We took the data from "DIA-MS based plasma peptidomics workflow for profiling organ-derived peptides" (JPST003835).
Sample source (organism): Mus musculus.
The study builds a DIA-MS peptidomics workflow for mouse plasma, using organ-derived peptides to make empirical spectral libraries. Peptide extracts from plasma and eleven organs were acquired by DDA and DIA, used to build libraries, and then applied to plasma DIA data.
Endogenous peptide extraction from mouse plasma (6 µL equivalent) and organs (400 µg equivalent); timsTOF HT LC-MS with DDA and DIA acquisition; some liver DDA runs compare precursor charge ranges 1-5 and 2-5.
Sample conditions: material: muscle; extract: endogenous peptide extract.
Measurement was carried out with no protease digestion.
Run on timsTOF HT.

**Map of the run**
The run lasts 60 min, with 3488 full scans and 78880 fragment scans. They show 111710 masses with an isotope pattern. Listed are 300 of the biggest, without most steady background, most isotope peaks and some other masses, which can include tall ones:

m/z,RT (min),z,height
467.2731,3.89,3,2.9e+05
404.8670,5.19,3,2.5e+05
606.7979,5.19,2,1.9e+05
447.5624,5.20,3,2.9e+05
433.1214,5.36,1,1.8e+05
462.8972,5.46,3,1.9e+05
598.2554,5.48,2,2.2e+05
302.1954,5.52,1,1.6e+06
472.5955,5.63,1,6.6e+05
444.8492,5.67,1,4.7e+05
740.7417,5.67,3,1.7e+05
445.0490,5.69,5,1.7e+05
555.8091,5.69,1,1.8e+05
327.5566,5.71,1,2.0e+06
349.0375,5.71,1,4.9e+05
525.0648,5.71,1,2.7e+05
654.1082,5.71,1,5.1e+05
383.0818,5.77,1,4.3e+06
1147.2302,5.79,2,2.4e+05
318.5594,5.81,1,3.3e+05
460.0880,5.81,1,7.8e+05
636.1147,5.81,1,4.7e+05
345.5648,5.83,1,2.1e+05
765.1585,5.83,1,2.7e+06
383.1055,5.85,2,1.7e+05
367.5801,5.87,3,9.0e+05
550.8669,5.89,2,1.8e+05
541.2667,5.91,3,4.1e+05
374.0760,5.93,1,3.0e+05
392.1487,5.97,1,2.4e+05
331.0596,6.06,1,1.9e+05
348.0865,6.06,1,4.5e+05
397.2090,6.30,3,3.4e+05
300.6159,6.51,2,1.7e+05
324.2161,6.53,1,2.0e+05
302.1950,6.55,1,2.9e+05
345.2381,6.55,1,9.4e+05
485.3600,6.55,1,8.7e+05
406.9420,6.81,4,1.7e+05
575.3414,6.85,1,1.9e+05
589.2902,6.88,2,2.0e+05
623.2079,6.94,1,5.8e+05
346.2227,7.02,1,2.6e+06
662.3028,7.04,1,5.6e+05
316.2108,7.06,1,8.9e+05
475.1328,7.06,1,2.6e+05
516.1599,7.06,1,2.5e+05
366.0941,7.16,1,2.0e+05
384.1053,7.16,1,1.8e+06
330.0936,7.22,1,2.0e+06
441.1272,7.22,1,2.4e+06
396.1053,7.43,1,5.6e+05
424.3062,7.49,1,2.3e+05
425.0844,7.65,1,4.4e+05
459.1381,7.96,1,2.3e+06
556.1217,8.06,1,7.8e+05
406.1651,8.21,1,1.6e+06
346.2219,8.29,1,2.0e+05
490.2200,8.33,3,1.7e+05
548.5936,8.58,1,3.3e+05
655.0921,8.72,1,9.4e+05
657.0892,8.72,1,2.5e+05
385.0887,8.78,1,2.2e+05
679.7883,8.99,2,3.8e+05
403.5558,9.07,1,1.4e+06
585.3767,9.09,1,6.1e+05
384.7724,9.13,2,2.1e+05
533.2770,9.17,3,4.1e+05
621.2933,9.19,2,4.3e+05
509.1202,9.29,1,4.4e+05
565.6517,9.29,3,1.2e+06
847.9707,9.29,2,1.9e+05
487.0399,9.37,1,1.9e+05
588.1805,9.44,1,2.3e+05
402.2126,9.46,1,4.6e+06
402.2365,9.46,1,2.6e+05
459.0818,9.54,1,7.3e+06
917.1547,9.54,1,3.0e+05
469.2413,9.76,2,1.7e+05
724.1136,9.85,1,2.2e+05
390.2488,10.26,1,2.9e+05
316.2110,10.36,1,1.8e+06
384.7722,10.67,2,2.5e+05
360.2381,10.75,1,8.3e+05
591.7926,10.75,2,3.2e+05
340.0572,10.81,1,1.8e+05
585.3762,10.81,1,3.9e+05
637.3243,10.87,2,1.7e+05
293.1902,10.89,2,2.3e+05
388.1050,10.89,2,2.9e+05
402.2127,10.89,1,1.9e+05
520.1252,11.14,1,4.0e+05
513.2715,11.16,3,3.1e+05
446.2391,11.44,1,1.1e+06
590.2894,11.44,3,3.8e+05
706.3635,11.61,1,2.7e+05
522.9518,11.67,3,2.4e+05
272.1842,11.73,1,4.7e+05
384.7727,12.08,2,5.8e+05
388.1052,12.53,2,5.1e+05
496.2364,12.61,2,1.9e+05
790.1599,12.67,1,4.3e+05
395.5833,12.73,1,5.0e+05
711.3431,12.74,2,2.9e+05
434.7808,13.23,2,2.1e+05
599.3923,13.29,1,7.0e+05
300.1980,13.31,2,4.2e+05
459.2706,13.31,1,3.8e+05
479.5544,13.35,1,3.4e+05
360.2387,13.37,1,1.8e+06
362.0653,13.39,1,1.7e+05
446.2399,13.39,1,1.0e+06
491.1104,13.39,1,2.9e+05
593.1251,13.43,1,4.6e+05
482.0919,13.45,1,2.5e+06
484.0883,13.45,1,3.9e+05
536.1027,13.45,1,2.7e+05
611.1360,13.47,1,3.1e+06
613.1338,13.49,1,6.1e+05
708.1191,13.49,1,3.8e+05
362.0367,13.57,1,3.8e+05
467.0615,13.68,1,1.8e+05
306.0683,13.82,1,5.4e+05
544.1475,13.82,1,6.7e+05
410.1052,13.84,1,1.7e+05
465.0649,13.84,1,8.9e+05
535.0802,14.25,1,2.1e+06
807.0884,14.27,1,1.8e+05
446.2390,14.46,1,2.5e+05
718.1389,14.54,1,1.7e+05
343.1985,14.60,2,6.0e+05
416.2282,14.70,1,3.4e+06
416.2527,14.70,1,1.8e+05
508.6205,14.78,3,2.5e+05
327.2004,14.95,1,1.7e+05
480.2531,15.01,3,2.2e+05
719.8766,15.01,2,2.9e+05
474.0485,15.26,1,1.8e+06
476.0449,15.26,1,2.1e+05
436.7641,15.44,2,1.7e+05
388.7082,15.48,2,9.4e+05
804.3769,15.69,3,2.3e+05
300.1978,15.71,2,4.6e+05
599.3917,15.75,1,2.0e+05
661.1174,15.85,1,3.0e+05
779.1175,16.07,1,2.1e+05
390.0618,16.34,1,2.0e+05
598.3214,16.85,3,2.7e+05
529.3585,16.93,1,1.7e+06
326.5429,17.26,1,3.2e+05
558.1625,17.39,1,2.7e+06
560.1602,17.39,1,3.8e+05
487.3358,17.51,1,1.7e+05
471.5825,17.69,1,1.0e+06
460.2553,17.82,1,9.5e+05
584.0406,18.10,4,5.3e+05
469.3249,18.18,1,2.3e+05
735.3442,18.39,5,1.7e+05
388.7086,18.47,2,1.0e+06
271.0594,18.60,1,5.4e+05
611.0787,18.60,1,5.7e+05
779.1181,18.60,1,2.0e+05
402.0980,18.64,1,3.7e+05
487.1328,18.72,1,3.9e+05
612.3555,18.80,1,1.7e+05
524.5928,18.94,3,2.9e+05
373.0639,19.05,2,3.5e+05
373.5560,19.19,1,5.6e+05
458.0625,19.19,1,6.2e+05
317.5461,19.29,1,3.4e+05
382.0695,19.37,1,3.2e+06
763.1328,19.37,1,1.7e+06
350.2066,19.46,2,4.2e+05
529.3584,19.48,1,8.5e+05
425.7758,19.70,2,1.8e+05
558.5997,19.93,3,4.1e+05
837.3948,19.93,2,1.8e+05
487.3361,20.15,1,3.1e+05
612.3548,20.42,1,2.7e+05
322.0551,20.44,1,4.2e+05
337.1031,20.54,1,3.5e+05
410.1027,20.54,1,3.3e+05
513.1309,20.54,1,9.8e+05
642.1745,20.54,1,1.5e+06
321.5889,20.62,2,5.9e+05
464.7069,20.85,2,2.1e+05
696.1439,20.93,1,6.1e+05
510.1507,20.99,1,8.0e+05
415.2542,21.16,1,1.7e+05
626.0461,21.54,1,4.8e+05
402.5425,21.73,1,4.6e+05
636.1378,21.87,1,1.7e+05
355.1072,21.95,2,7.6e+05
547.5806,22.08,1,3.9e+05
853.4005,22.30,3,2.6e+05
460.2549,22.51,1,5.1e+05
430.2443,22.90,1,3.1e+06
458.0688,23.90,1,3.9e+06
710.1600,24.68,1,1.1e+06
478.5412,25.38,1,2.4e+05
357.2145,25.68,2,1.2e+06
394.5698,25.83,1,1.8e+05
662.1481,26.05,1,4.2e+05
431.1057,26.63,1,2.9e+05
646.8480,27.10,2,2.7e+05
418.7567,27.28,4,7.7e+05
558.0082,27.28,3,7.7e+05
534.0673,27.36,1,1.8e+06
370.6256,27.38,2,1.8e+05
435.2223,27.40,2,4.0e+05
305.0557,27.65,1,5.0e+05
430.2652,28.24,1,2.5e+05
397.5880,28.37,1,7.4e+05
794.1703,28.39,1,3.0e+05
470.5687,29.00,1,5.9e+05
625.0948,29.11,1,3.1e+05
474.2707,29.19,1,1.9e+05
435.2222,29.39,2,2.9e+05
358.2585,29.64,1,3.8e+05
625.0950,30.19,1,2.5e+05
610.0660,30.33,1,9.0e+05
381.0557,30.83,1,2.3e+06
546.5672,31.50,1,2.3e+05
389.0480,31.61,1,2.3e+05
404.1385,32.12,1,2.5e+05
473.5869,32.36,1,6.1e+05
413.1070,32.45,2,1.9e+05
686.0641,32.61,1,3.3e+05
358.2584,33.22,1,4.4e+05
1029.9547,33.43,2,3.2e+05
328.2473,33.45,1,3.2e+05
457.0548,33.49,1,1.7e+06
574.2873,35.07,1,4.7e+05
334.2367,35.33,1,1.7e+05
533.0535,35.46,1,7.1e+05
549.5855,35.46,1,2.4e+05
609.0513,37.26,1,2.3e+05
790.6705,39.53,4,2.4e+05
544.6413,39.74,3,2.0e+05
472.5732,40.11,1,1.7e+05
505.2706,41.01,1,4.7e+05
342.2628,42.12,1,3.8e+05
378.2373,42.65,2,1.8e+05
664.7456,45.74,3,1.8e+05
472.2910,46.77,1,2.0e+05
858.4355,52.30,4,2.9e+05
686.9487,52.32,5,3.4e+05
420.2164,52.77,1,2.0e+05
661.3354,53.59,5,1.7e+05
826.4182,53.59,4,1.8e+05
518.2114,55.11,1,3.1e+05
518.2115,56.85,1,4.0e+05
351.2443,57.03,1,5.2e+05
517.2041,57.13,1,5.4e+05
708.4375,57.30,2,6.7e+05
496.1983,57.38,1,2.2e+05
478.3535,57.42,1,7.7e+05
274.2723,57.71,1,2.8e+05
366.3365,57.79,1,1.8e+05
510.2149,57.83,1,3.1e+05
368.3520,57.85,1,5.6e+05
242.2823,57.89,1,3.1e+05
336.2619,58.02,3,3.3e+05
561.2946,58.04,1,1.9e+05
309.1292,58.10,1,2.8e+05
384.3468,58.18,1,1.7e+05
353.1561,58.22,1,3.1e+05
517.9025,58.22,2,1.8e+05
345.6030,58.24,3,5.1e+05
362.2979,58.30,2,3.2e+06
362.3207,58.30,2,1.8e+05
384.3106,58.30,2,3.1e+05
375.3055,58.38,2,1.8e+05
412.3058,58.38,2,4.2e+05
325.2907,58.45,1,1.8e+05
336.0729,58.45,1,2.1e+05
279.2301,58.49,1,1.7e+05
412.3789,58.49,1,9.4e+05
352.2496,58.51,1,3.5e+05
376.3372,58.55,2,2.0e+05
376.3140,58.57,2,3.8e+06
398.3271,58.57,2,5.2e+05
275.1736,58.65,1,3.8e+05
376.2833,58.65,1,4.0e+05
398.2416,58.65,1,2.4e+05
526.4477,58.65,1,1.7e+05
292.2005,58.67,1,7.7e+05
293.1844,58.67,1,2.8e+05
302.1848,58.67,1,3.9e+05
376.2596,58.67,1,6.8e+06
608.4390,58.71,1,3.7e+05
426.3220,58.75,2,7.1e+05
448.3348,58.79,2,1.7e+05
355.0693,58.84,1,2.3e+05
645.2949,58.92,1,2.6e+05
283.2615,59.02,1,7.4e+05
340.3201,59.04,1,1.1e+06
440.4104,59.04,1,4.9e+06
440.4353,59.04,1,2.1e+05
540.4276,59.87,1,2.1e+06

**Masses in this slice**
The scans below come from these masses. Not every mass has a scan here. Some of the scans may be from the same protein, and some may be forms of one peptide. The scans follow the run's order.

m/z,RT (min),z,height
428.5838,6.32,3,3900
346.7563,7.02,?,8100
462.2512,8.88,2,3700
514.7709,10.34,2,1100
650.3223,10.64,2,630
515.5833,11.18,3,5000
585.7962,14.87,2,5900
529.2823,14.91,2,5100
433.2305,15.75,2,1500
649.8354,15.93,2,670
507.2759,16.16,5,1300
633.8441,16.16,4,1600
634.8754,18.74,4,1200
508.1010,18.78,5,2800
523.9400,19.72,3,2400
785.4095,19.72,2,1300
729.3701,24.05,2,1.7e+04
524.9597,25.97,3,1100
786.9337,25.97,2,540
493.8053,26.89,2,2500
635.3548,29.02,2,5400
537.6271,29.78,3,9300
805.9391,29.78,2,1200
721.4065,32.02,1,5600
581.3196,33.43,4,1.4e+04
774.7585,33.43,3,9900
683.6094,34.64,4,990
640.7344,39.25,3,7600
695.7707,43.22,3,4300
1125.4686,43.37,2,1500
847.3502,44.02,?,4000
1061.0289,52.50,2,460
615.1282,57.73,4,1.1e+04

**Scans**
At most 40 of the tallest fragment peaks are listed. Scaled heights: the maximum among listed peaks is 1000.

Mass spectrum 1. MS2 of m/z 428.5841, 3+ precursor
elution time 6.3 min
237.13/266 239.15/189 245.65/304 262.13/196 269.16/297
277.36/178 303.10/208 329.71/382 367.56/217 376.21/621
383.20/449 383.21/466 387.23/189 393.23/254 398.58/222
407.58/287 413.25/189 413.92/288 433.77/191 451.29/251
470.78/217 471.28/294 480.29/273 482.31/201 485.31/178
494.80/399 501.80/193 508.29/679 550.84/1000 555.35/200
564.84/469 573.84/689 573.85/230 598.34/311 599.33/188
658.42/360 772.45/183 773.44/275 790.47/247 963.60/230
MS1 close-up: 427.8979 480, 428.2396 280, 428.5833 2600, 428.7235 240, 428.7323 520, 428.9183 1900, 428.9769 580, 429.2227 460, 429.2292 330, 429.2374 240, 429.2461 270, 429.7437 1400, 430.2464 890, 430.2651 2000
Marked peaks: 269.16 y2 +LH, 383.20 y4 +GG, 598.34 y6 +SK, 573.84 y11++, 237.13 b2 +HV, 393.23 b3 +R, 245.65 b4++ +P, 773.44 b7 +PVS, 508.29 b10++ +KGG, 564.84 b11++ +L, 376.21 b3-NH3, 470.78 b9-H2O++
Sequence: HVRPPVSKGGLH
Estimated probability: 99%

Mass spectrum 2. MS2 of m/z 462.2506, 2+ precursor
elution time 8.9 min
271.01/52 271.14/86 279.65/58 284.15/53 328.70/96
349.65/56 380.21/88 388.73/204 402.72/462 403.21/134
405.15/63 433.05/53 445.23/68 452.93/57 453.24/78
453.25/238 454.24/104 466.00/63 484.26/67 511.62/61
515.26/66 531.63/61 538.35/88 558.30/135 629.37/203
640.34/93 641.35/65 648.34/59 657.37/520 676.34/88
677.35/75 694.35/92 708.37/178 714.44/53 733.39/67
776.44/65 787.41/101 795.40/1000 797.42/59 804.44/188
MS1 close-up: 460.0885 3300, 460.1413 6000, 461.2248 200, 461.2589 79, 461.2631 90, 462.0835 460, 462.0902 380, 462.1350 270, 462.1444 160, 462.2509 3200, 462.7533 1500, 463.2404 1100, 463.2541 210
Marked peaks: 708.37 y6, 795.40 y7 +S, 558.30 b5, 279.65 b5++, 657.37 b6 +V, 804.44 b7 +F, 402.72 b7++, 271.14 b5-NH3++, 640.34 b6-NH3, 787.41 b7-NH3, 776.44 a7, 453.25 parent-H2O++
Sequence: KSARDVFT
Estimated probability: 99%

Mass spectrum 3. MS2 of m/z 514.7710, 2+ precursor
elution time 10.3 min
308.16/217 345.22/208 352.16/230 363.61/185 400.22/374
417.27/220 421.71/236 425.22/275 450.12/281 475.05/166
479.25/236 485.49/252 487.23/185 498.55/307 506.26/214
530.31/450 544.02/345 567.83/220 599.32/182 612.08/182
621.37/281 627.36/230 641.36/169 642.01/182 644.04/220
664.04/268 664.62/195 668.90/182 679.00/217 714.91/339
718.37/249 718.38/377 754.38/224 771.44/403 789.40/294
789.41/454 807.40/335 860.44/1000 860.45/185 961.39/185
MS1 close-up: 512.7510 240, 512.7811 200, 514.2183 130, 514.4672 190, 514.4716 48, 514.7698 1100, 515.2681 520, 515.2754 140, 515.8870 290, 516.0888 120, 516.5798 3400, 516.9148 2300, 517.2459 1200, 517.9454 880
Marked peaks: 345.22 y3 +AVR, 530.31 y5 +NA, 718.37 y7 +GM, 789.40 y8 +A, 860.44 y9 +A, 479.25 y10++ +P, 506.26 parent-NH3++
Sequence: APAAGMNAAVR
Estimated probability: 99%

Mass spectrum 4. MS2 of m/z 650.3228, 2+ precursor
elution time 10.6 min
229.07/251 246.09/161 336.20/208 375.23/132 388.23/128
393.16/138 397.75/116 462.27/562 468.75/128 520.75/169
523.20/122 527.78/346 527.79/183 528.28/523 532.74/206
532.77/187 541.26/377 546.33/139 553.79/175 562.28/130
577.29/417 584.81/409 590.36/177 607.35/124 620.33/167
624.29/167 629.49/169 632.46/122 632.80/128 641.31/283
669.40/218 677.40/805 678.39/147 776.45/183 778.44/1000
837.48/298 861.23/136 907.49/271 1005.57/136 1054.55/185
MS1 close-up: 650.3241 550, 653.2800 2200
Marked peaks: 375.23 y3 +RVT, 462.27 y4 +S, 590.36 y5 +K, 677.40 y6 +S, 778.44 y7 +T, 907.49 y8 +E, 1054.55 y9 +F, 527.78 y9++, 584.81 y10++ +N, 246.09 b2 +MN, 393.16 b3 +F, 541.26 b9++, 229.07 b2-NH3, 532.74 b9-NH3++, 641.31 parent-H2O++
Sequence: MNFETSKSRVT
Estimated probability: 99%

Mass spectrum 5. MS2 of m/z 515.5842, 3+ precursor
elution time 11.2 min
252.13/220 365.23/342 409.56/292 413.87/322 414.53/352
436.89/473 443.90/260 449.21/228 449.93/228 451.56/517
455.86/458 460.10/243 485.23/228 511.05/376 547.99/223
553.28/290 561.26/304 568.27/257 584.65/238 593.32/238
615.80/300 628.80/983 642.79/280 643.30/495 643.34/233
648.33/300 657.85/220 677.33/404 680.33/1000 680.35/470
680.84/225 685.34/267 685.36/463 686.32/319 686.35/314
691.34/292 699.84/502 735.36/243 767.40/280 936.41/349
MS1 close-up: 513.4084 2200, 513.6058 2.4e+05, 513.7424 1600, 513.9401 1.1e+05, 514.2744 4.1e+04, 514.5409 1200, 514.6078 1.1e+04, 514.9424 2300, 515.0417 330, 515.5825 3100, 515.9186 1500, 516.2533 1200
Marked peaks: nothing assigned
Sequence: none found

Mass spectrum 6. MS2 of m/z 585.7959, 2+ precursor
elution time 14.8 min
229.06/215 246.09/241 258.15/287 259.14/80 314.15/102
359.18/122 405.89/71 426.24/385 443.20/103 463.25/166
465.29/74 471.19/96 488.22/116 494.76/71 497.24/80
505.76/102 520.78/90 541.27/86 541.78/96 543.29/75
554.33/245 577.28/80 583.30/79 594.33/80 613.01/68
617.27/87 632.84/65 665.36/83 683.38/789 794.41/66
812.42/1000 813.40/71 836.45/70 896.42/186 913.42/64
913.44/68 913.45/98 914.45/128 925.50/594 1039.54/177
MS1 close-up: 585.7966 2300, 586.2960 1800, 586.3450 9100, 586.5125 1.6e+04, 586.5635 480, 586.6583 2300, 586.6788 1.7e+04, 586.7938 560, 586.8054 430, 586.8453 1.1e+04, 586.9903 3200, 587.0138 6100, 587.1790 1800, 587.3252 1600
Marked peaks: 258.15 y3 +PAA, 426.24 y5 +PA, 554.33 y6 +K, 683.38 y7 +E, 812.42 y8 +E, 925.50 y9 +L, 463.25 y9++, 1039.54 y10 +N, 246.09 b2 +MN, 359.18 b3 +L, 488.22 b4 +E, 617.27 b5 +E, 913.44 b8 +KPA, 505.76 b9++ +P, 541.27 b10++ +A, 665.36 y7-H2O, 794.41 y8-H2O, 229.06 b2-NH3, 471.19 b4-NH3, 896.42 b8-NH3, 497.24 b9-NH3++, 577.28 parent-NH3++, 541.78 b10++ M+1
Sequence: MNLEEKPAPAA
Estimated probability: 99%

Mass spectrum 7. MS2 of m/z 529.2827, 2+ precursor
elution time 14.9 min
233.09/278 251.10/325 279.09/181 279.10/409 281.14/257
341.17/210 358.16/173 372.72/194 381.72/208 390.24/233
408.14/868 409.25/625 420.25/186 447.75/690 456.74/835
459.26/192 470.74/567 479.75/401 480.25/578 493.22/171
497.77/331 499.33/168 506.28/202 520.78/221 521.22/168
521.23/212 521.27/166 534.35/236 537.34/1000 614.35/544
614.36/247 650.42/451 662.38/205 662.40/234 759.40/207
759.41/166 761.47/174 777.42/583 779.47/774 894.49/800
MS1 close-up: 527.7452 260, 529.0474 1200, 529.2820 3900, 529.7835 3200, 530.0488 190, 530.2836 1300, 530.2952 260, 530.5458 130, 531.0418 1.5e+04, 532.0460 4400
Marked peaks: nothing assigned
Sequence: unassigned

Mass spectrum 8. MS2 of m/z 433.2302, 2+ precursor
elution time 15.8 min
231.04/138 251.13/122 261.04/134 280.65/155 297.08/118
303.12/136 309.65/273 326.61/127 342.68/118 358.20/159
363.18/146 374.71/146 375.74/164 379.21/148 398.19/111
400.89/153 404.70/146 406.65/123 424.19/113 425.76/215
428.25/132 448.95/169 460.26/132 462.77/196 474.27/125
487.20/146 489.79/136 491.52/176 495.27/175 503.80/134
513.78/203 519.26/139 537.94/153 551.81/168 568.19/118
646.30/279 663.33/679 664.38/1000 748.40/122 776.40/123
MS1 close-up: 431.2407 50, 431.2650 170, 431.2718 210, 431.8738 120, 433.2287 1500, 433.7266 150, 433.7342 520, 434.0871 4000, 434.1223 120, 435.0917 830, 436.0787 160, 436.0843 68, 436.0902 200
Marked peaks: 664.38 y6, 303.12 b3 +SNT, 663.33 b6 +RFG, 776.40 b7 +I, 646.30 b6-NH3
Sequence: SNTRFGIA
Estimated probability: 70%
Other candidates: anything else (30%)

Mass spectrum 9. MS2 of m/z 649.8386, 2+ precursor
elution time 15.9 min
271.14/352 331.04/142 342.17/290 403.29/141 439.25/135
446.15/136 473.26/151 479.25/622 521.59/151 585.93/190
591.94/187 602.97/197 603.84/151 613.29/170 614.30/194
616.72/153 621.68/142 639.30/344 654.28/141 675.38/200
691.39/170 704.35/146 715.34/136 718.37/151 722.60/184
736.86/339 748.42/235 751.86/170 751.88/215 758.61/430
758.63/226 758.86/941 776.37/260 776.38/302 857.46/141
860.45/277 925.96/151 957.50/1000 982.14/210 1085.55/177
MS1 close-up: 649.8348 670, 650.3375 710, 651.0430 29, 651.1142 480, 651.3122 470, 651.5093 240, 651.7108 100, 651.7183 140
Against scan 3, this peptide measures about 270.14 Da heavier. Recurring here: that scan's y7, y9 and y10++.
Marked peaks: 718.37 y7, 860.45 y9 +AA, 957.50 y10 +P, 479.25 y10++, 1085.55 y12 +GA, 271.14 b3 +NVG, 342.17 b4 +A
Sequence: NVGAPAAGMNAAVR
Estimated probability: 90%

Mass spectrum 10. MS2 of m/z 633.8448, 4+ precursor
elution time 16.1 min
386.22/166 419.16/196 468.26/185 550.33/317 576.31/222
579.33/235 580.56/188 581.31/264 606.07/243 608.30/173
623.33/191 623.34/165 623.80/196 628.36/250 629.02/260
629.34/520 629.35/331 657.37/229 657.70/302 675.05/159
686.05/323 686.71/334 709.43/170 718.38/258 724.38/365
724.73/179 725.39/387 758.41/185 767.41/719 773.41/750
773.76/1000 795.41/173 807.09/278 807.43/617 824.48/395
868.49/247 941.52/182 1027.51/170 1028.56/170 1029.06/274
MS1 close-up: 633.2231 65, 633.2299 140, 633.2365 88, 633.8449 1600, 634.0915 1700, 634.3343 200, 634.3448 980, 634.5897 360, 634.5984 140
Marked peaks: 709.43 y6, 824.48 y15++, 941.52 y17++ +FS, 1028.56 y19++ +SS, 686.05 y19+++, 724.38 y20+++ +D, 773.41 y21+++ +F, 807.09 y22+++ +T, 629.34 parent-H2O++++, 807.43 y22+++ M+1, 1029.06 y19++ M+1
Sequence: LTFDSSFSPNTGKKNAKIKTGYK
Estimated probability: 90%

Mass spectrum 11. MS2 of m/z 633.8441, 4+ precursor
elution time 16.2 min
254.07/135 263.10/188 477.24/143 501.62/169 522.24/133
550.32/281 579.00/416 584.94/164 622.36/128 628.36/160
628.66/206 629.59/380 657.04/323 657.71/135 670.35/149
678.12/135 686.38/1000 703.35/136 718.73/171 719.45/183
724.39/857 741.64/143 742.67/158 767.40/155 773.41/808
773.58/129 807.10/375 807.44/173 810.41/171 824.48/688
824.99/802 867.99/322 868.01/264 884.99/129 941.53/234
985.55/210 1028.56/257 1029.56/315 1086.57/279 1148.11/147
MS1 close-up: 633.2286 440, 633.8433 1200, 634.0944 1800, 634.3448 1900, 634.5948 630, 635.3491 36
Same precursor as scan 10 and at about the same time. Recurring here: scan 10's y15++, y17++, y19++, y20+++, y21+++ and y22+++.
Marked peaks: 824.48 y15++, 867.99 y16++ +S, 579.00 y16+++, 941.53 y17++ +F, 657.04 y18+++ +S, 1028.56 y19++ +S, 724.39 y20+++ +D, 773.41 y21+++ +F, 807.10 y22+++ +T, 629.59 parent-NH3++++, 263.10 internal FD, 824.99 y15++ M+1
Sequence: LTFDSSFSPNTGKKNAKIKTGYK
Estimated probability: 90%

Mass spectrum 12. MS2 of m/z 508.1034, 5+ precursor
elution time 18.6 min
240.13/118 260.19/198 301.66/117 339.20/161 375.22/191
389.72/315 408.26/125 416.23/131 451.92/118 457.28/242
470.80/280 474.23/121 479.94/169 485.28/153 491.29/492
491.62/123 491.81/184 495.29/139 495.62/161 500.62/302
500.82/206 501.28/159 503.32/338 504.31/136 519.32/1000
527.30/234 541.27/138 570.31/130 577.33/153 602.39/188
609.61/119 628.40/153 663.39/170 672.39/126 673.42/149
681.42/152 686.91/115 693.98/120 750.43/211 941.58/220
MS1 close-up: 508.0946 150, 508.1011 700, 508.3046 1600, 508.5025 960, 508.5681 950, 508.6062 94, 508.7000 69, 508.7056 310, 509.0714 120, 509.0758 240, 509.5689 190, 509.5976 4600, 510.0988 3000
Marked peaks: 260.19 y2 +LK, 375.22 y3 +D, 503.32 y4 +K, 602.39 y5 +V, 673.42 y6 +A, 470.80 y9++ +PGL, 519.32 y10++ +P, 301.66 b5++, 750.43 b13++, 500.62 b13+++, 577.33 b10-H2O++, 339.20 internal PGLA, 457.28 internal KEKA
Sequence: TDKEKAEKLKQSLPPGLAVKDLK
Estimated probability: 90%

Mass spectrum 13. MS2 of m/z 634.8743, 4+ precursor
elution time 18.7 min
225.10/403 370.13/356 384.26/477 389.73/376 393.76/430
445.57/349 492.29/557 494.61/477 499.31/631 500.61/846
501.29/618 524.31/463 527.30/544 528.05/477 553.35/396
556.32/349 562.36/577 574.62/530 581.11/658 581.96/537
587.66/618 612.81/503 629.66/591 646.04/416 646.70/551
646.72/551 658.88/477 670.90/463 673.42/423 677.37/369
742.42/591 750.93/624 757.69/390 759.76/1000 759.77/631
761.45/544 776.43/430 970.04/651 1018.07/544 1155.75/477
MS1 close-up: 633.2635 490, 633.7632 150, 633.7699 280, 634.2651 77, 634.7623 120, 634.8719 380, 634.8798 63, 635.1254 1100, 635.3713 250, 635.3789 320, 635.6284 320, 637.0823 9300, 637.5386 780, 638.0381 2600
Marked peaks: 673.42 y6, 393.76 y7++ +L, 500.61 b13+++, 759.77 b21+++
Sequence: TDKEKAEKLKQSLPPGLAVKDLK
Estimated probability: 60%
Other candidates: anything else (40%)

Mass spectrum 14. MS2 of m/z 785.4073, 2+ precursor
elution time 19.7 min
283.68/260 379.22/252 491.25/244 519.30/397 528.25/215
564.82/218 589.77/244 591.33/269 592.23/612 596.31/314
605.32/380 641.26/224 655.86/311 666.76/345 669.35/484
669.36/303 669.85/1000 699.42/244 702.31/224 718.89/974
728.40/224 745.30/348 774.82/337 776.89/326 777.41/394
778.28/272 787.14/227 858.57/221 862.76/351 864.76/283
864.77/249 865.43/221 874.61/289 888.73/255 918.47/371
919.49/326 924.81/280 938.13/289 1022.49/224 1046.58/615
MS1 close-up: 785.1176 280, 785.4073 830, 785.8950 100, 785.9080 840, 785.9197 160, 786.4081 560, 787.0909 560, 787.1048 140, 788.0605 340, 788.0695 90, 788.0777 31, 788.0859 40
Marked peaks: 1046.58 b10, 605.32 b11++ +Y, 669.35 b12++ +Q, 718.89 b13++ +V, 776.89 parent-NH3++, 519.30 internal KYQV
Sequence: SNTRFGIAAKYQVD
Estimated probability: 90%

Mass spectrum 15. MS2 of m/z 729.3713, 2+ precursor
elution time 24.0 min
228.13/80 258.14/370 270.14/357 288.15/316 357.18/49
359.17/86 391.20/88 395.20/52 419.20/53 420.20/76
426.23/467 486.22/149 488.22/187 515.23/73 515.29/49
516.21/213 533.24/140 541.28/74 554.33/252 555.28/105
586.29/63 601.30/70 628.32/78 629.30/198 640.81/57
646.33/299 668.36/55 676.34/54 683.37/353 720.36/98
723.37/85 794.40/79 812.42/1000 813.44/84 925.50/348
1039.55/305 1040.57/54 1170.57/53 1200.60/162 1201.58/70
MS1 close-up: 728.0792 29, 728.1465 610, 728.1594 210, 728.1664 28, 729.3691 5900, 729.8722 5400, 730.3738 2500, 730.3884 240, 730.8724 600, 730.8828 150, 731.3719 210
Relative to scan 6, this peptide measures about 287.15 Da heavier. The peaks in common include that scan's y3, y5, y6, y7, y8, y9 and y10. Moved by the same mass: that scan's b2 to 533.24 (b5 here), b3 to 646.33 (b6 here), b8 to 1200.60 (b11 here).
Marked peaks: 258.14 y3 +PAA, 426.23 y5 +PA, 554.33 y6 +K, 683.37 y7 +E, 812.42 y8 +E, 925.50 y9 +L, 1039.55 y10 +N, 1170.57 y11 +M, 288.15 b3 +SSL, 419.20 b4 +M, 533.24 b5 +N, 646.33 b6 +L, 1200.60 b11, 794.40 y8-H2O, 270.14 b3-H2O, 515.23 b5-H2O, 516.21 b5-NH3, 628.32 b6-H2O, 629.30 b6-NH3, 640.81 b12-NH3++, 676.34 b13-NH3++, 391.20 a4, 720.36 parent-H2O++, 359.17 internal LMN, 486.22 internal NLEE, 488.22 internal MNLE
Sequence: SSLMNLEEKPAPAA
Estimated probability: 99%

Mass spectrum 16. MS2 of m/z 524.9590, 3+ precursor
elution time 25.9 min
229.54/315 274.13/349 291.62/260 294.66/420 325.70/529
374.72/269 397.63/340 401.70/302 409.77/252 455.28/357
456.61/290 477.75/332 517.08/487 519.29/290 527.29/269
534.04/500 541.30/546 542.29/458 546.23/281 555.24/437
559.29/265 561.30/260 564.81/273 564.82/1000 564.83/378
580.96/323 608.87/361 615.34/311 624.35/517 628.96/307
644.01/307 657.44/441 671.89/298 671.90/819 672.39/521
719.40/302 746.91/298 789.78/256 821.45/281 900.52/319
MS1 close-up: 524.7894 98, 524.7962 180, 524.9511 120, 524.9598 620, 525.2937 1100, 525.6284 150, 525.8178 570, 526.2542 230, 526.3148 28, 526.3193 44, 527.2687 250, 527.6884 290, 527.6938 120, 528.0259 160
Marked peaks: 657.44 y6, 900.52 y8 +DQ, 564.82 y10++ +VE, 615.34 y11++ +T, 671.89 y12++ +I, 519.29 parent-NH3+++
Sequence: TEITVEDQLARGLK
Estimated probability: 90%

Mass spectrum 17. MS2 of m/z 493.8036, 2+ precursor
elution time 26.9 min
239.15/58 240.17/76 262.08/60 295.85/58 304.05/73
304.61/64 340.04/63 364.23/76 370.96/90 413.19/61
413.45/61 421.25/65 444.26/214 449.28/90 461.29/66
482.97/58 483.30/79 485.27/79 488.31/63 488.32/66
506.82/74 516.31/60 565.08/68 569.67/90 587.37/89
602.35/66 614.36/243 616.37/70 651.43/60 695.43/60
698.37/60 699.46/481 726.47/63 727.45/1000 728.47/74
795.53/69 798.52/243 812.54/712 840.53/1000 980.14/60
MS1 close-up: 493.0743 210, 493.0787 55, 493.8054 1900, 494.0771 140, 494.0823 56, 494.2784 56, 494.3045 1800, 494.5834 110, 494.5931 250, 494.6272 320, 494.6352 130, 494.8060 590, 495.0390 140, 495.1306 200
Marked peaks: 699.46 y6, 798.52 y7 +V, 444.26 b4, 614.36 b6 +IG, 727.45 b7 +L, 364.23 b7++, 840.53 b8 +I, 812.54 a8
Sequence: STVRIGLIQ
Estimated probability: 99%

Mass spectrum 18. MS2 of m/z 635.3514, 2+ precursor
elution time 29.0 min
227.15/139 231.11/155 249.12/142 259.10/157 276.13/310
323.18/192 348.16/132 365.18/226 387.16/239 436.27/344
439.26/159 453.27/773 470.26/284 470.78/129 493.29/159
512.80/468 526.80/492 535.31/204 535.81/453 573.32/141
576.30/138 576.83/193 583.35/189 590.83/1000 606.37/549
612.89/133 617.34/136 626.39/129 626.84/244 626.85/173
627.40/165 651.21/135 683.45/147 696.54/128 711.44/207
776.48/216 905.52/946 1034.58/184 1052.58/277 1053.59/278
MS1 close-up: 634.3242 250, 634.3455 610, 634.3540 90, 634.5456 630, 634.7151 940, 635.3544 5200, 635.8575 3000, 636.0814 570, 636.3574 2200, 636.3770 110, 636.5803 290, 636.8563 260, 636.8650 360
Marked peaks: 365.18 y3 +FQA, 323.18 b3 +GHK, 436.27 b4 +L, 493.29 b5 +G, 606.37 b6 +L, 776.48 b8 +GL, 905.52 b9 +E, 453.27 b9++, 1052.58 b10 +F, 526.80 b10++, 590.83 b11++ +Q, 348.16 y3-NH3, 1034.58 b10-H2O, 626.84 parent-NH3++, 276.13 internal FQ, 1053.59 b10 M+1
Sequence: GHKLGLGLEFQA
Estimated probability: 99%

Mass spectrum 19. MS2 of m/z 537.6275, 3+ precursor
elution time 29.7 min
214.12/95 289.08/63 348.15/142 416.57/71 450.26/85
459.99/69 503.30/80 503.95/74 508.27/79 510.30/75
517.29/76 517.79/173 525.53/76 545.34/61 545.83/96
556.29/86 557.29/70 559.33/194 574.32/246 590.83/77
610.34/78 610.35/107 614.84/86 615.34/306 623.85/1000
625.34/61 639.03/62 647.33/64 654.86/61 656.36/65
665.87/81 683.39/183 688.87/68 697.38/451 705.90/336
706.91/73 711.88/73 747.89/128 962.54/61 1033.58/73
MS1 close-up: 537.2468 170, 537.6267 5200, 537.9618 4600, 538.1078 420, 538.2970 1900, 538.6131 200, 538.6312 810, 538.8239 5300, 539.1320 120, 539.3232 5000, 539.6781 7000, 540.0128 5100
Marked peaks: 214.12 b2 +VN, 559.33 b12++, 623.85 b13++ +E, 697.38 b14++ +F, 348.15 y3-NH3, 654.86 y13-H2O++, 747.89 y15-NH3++, 647.33 b7-NH3, 614.84 b13-H2O++, 615.34 b13-NH3++, 688.87 b14-NH3++
Sequence: VNAGGHKLGLGLEFQA
Estimated probability: 90%

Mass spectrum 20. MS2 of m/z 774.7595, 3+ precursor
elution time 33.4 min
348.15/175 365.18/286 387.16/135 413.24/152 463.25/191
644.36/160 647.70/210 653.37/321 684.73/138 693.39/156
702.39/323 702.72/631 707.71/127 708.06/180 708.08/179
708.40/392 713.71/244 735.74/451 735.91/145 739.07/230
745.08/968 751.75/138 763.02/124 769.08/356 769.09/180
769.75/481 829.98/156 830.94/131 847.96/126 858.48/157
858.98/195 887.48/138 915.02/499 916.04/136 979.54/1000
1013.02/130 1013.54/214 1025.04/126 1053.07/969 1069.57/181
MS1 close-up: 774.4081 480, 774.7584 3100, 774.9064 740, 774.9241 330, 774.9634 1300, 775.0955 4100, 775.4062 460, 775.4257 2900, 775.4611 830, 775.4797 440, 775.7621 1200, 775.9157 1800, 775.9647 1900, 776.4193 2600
Against scan 19, the neutral mass is about 711.40 Da heavier. Shifted by that mass, divided by the ion's charge: scan 19's b12++ to 915.02 (b19++ here), b13++ to 979.54 (b20++ here), b14++ to 1053.07 (b21++ here).
Marked peaks: 365.18 y3 +FQA, 1013.02 y20++, 1069.57 y21++ +L, 413.24 b4, 463.25 b9++, 829.98 b17++, 858.48 b18++ +G, 915.02 b19++ +L, 979.54 b20++ +E, 1053.07 b21++ +F, 348.15 y3-NH3, 735.91 b15-H2O++, 769.08 parent-NH3+++, 858.98 b18++ M+1
Sequence: ALLDGKNVNAGGHKLGLGLEFQA
Estimated probability: 90%

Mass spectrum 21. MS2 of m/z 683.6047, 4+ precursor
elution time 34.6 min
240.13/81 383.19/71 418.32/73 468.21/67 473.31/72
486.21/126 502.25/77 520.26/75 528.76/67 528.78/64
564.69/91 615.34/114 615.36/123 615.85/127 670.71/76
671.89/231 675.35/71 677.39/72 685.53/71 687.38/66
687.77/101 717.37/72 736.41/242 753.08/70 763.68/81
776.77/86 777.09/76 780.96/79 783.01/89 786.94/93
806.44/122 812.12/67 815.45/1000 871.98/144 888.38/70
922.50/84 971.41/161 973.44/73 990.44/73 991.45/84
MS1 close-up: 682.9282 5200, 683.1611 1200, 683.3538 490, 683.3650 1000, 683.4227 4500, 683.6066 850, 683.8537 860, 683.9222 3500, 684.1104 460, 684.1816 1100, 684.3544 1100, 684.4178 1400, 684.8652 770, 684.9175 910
Marked peaks: 473.31 y4, 615.34 y11++, 671.89 y12++ +I, 736.41 y13++ +E, 786.94 y14++ +T, 815.45 y15++ +G, 871.98 y16++ +L, 922.50 y17++ +T, 888.38 b7, 806.44 y15-H2O++, 240.13 b2-H2O, 971.41 b8-H2O, 486.21 b8-H2O++
Sequence: EKWNTDNTLGTEITVEDQLARGLK
Estimated probability: 90%

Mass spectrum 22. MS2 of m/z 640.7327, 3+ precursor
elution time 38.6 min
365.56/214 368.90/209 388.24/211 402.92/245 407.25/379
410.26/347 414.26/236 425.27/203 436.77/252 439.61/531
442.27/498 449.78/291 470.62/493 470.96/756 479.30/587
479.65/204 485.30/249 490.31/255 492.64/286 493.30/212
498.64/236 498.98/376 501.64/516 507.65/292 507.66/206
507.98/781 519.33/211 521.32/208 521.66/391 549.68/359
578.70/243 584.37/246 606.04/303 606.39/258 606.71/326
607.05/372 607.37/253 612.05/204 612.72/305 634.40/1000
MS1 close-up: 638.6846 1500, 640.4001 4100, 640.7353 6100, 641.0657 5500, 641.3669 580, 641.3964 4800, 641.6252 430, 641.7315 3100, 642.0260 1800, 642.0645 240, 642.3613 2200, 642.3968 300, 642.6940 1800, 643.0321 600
Marked peaks: nothing assigned
Sequence: unassigned

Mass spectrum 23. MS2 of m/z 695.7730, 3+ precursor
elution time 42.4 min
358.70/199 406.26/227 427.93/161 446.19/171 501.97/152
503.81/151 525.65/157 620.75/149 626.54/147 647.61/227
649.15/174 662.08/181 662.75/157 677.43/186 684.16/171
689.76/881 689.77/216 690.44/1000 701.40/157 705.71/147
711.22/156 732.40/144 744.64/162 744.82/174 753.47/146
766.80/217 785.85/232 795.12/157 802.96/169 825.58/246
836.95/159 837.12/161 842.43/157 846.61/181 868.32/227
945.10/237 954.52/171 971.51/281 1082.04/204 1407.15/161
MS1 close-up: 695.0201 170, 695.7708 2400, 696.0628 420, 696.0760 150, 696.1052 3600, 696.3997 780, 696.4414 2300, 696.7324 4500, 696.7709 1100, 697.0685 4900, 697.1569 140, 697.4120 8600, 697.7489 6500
Marked peaks: nothing assigned
Sequence: no peptide assigned

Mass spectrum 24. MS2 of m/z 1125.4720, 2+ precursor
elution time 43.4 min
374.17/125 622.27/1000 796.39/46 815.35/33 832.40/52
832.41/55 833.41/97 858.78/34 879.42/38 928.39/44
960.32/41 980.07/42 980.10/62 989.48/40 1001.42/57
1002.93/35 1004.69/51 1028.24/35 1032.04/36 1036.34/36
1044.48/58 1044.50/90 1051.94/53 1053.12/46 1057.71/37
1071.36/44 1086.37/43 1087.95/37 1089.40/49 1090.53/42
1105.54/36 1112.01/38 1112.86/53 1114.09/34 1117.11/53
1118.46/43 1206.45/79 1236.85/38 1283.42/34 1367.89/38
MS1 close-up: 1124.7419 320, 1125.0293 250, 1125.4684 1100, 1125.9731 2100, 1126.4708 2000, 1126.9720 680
Marked peaks: 622.27 y5, 832.41 y7 +PL, 1044.50 y9 +PD, 1206.45 b10, 1001.42 b17++, 1051.94 b18++ +T, 374.17 internal PEF
Sequence: DIMGHYDENMPDPLPEFTE
Estimated probability: 90%

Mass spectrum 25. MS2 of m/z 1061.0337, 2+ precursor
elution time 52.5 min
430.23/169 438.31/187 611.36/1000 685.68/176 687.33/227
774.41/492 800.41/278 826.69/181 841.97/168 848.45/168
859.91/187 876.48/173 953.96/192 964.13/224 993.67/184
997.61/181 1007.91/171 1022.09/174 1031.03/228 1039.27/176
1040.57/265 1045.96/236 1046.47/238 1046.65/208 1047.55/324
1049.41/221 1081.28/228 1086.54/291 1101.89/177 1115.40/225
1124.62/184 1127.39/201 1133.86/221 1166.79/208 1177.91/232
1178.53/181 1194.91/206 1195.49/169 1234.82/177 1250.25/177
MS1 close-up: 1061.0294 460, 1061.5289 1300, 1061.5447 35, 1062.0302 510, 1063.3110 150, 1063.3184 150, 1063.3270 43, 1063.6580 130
Marked peaks: 611.36 y5, 774.41 y6 +Y, 953.96 y16++, 430.23 b4, 687.33 b6 +EQ, 800.41 b7 +L
Sequence: TLQSEQLSDPFTYGFFKI
Estimated probability: 90%

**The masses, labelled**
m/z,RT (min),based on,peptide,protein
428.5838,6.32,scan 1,HVRPPVSKGGLH,Pfkm
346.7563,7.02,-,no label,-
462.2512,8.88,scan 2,KSARDVFT,Vdac1
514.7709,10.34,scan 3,APAAGMNAAVR,Pfkm (or a close relative)
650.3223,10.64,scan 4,MNFETSKSRVT,Vdac1
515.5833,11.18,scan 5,no label,-
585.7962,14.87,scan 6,MNLEEKPAPAA,Apoa2
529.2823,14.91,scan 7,no label,-
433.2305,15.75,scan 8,SNTRFGIA (uncertain),"Vdac1, if the peptide is right"
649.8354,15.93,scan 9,NVGAPAAGMNAAVR,Pfkm (or a close relative)
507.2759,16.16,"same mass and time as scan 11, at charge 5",LTFDSSFSPNTGKKNAKIKTGYK,Vdac1
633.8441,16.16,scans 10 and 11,LTFDSSFSPNTGKKNAKIKTGYK,Vdac1
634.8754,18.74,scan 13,TDKEKAEKLKQSLPPGLAVKDLK (uncertain),"Rpl38, if the peptide is right"
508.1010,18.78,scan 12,TDKEKAEKLKQSLPPGLAVKDLK,Rpl38
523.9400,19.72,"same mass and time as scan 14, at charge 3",SNTRFGIAAKYQVD,Vdac1
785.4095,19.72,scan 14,SNTRFGIAAKYQVD,Vdac1
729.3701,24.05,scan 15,SSLMNLEEKPAPAA,Apoa2
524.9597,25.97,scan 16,TEITVEDQLARGLK,Vdac1
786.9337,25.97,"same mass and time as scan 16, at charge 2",TEITVEDQLARGLK,Vdac1
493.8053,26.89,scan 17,STVRIGLIQ,Pfkm
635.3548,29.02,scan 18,GHKLGLGLEFQA,Vdac1
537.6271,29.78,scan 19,VNAGGHKLGLGLEFQA,Vdac1
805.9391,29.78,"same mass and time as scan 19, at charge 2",VNAGGHKLGLGLEFQA,Vdac1
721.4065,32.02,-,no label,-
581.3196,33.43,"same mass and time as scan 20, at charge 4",ALLDGKNVNAGGHKLGLGLEFQA,Vdac1
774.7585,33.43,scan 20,ALLDGKNVNAGGHKLGLGLEFQA,Vdac1
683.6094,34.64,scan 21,EKWNTDNTLGTEITVEDQLARGLK,Vdac1
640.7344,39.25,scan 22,no label,-
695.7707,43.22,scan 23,no label,-
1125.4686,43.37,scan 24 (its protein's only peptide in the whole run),DIMGHYDENMPDPLPEFTE,Col5a2 (rests on one peptide)
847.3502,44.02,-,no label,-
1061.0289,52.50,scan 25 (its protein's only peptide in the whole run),TLQSEQLSDPFTYGFFKI,Rel (rests on one peptide)
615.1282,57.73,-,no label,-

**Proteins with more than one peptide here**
- Scans 1, 3, 9 and 17: 4 peptides of ATP-dependent 6-phosphofructokinase, muscle type (Pfkm, P47857). These scans cover residues 390-401 and 407-429 of its 780 residues. 2 of the peptides could also come from a close relative.
- Scans 2, 4, 10, 11, 14, 16, 18, 19, 20 and 21: 9 peptides of Non-selective voltage-gated ion channel VDAC1 (Vdac1, Q60932). These scans cover residues 25-32, 86-132, 168-178, 228-241 and 274-296 of its 296 residues. Scan 8 may belong here too.
- Scans 6 and 15: 2 peptides of Apolipoprotein A-II (Apoa2, P09813). These scans cover residues 88-101 of its 102 residues.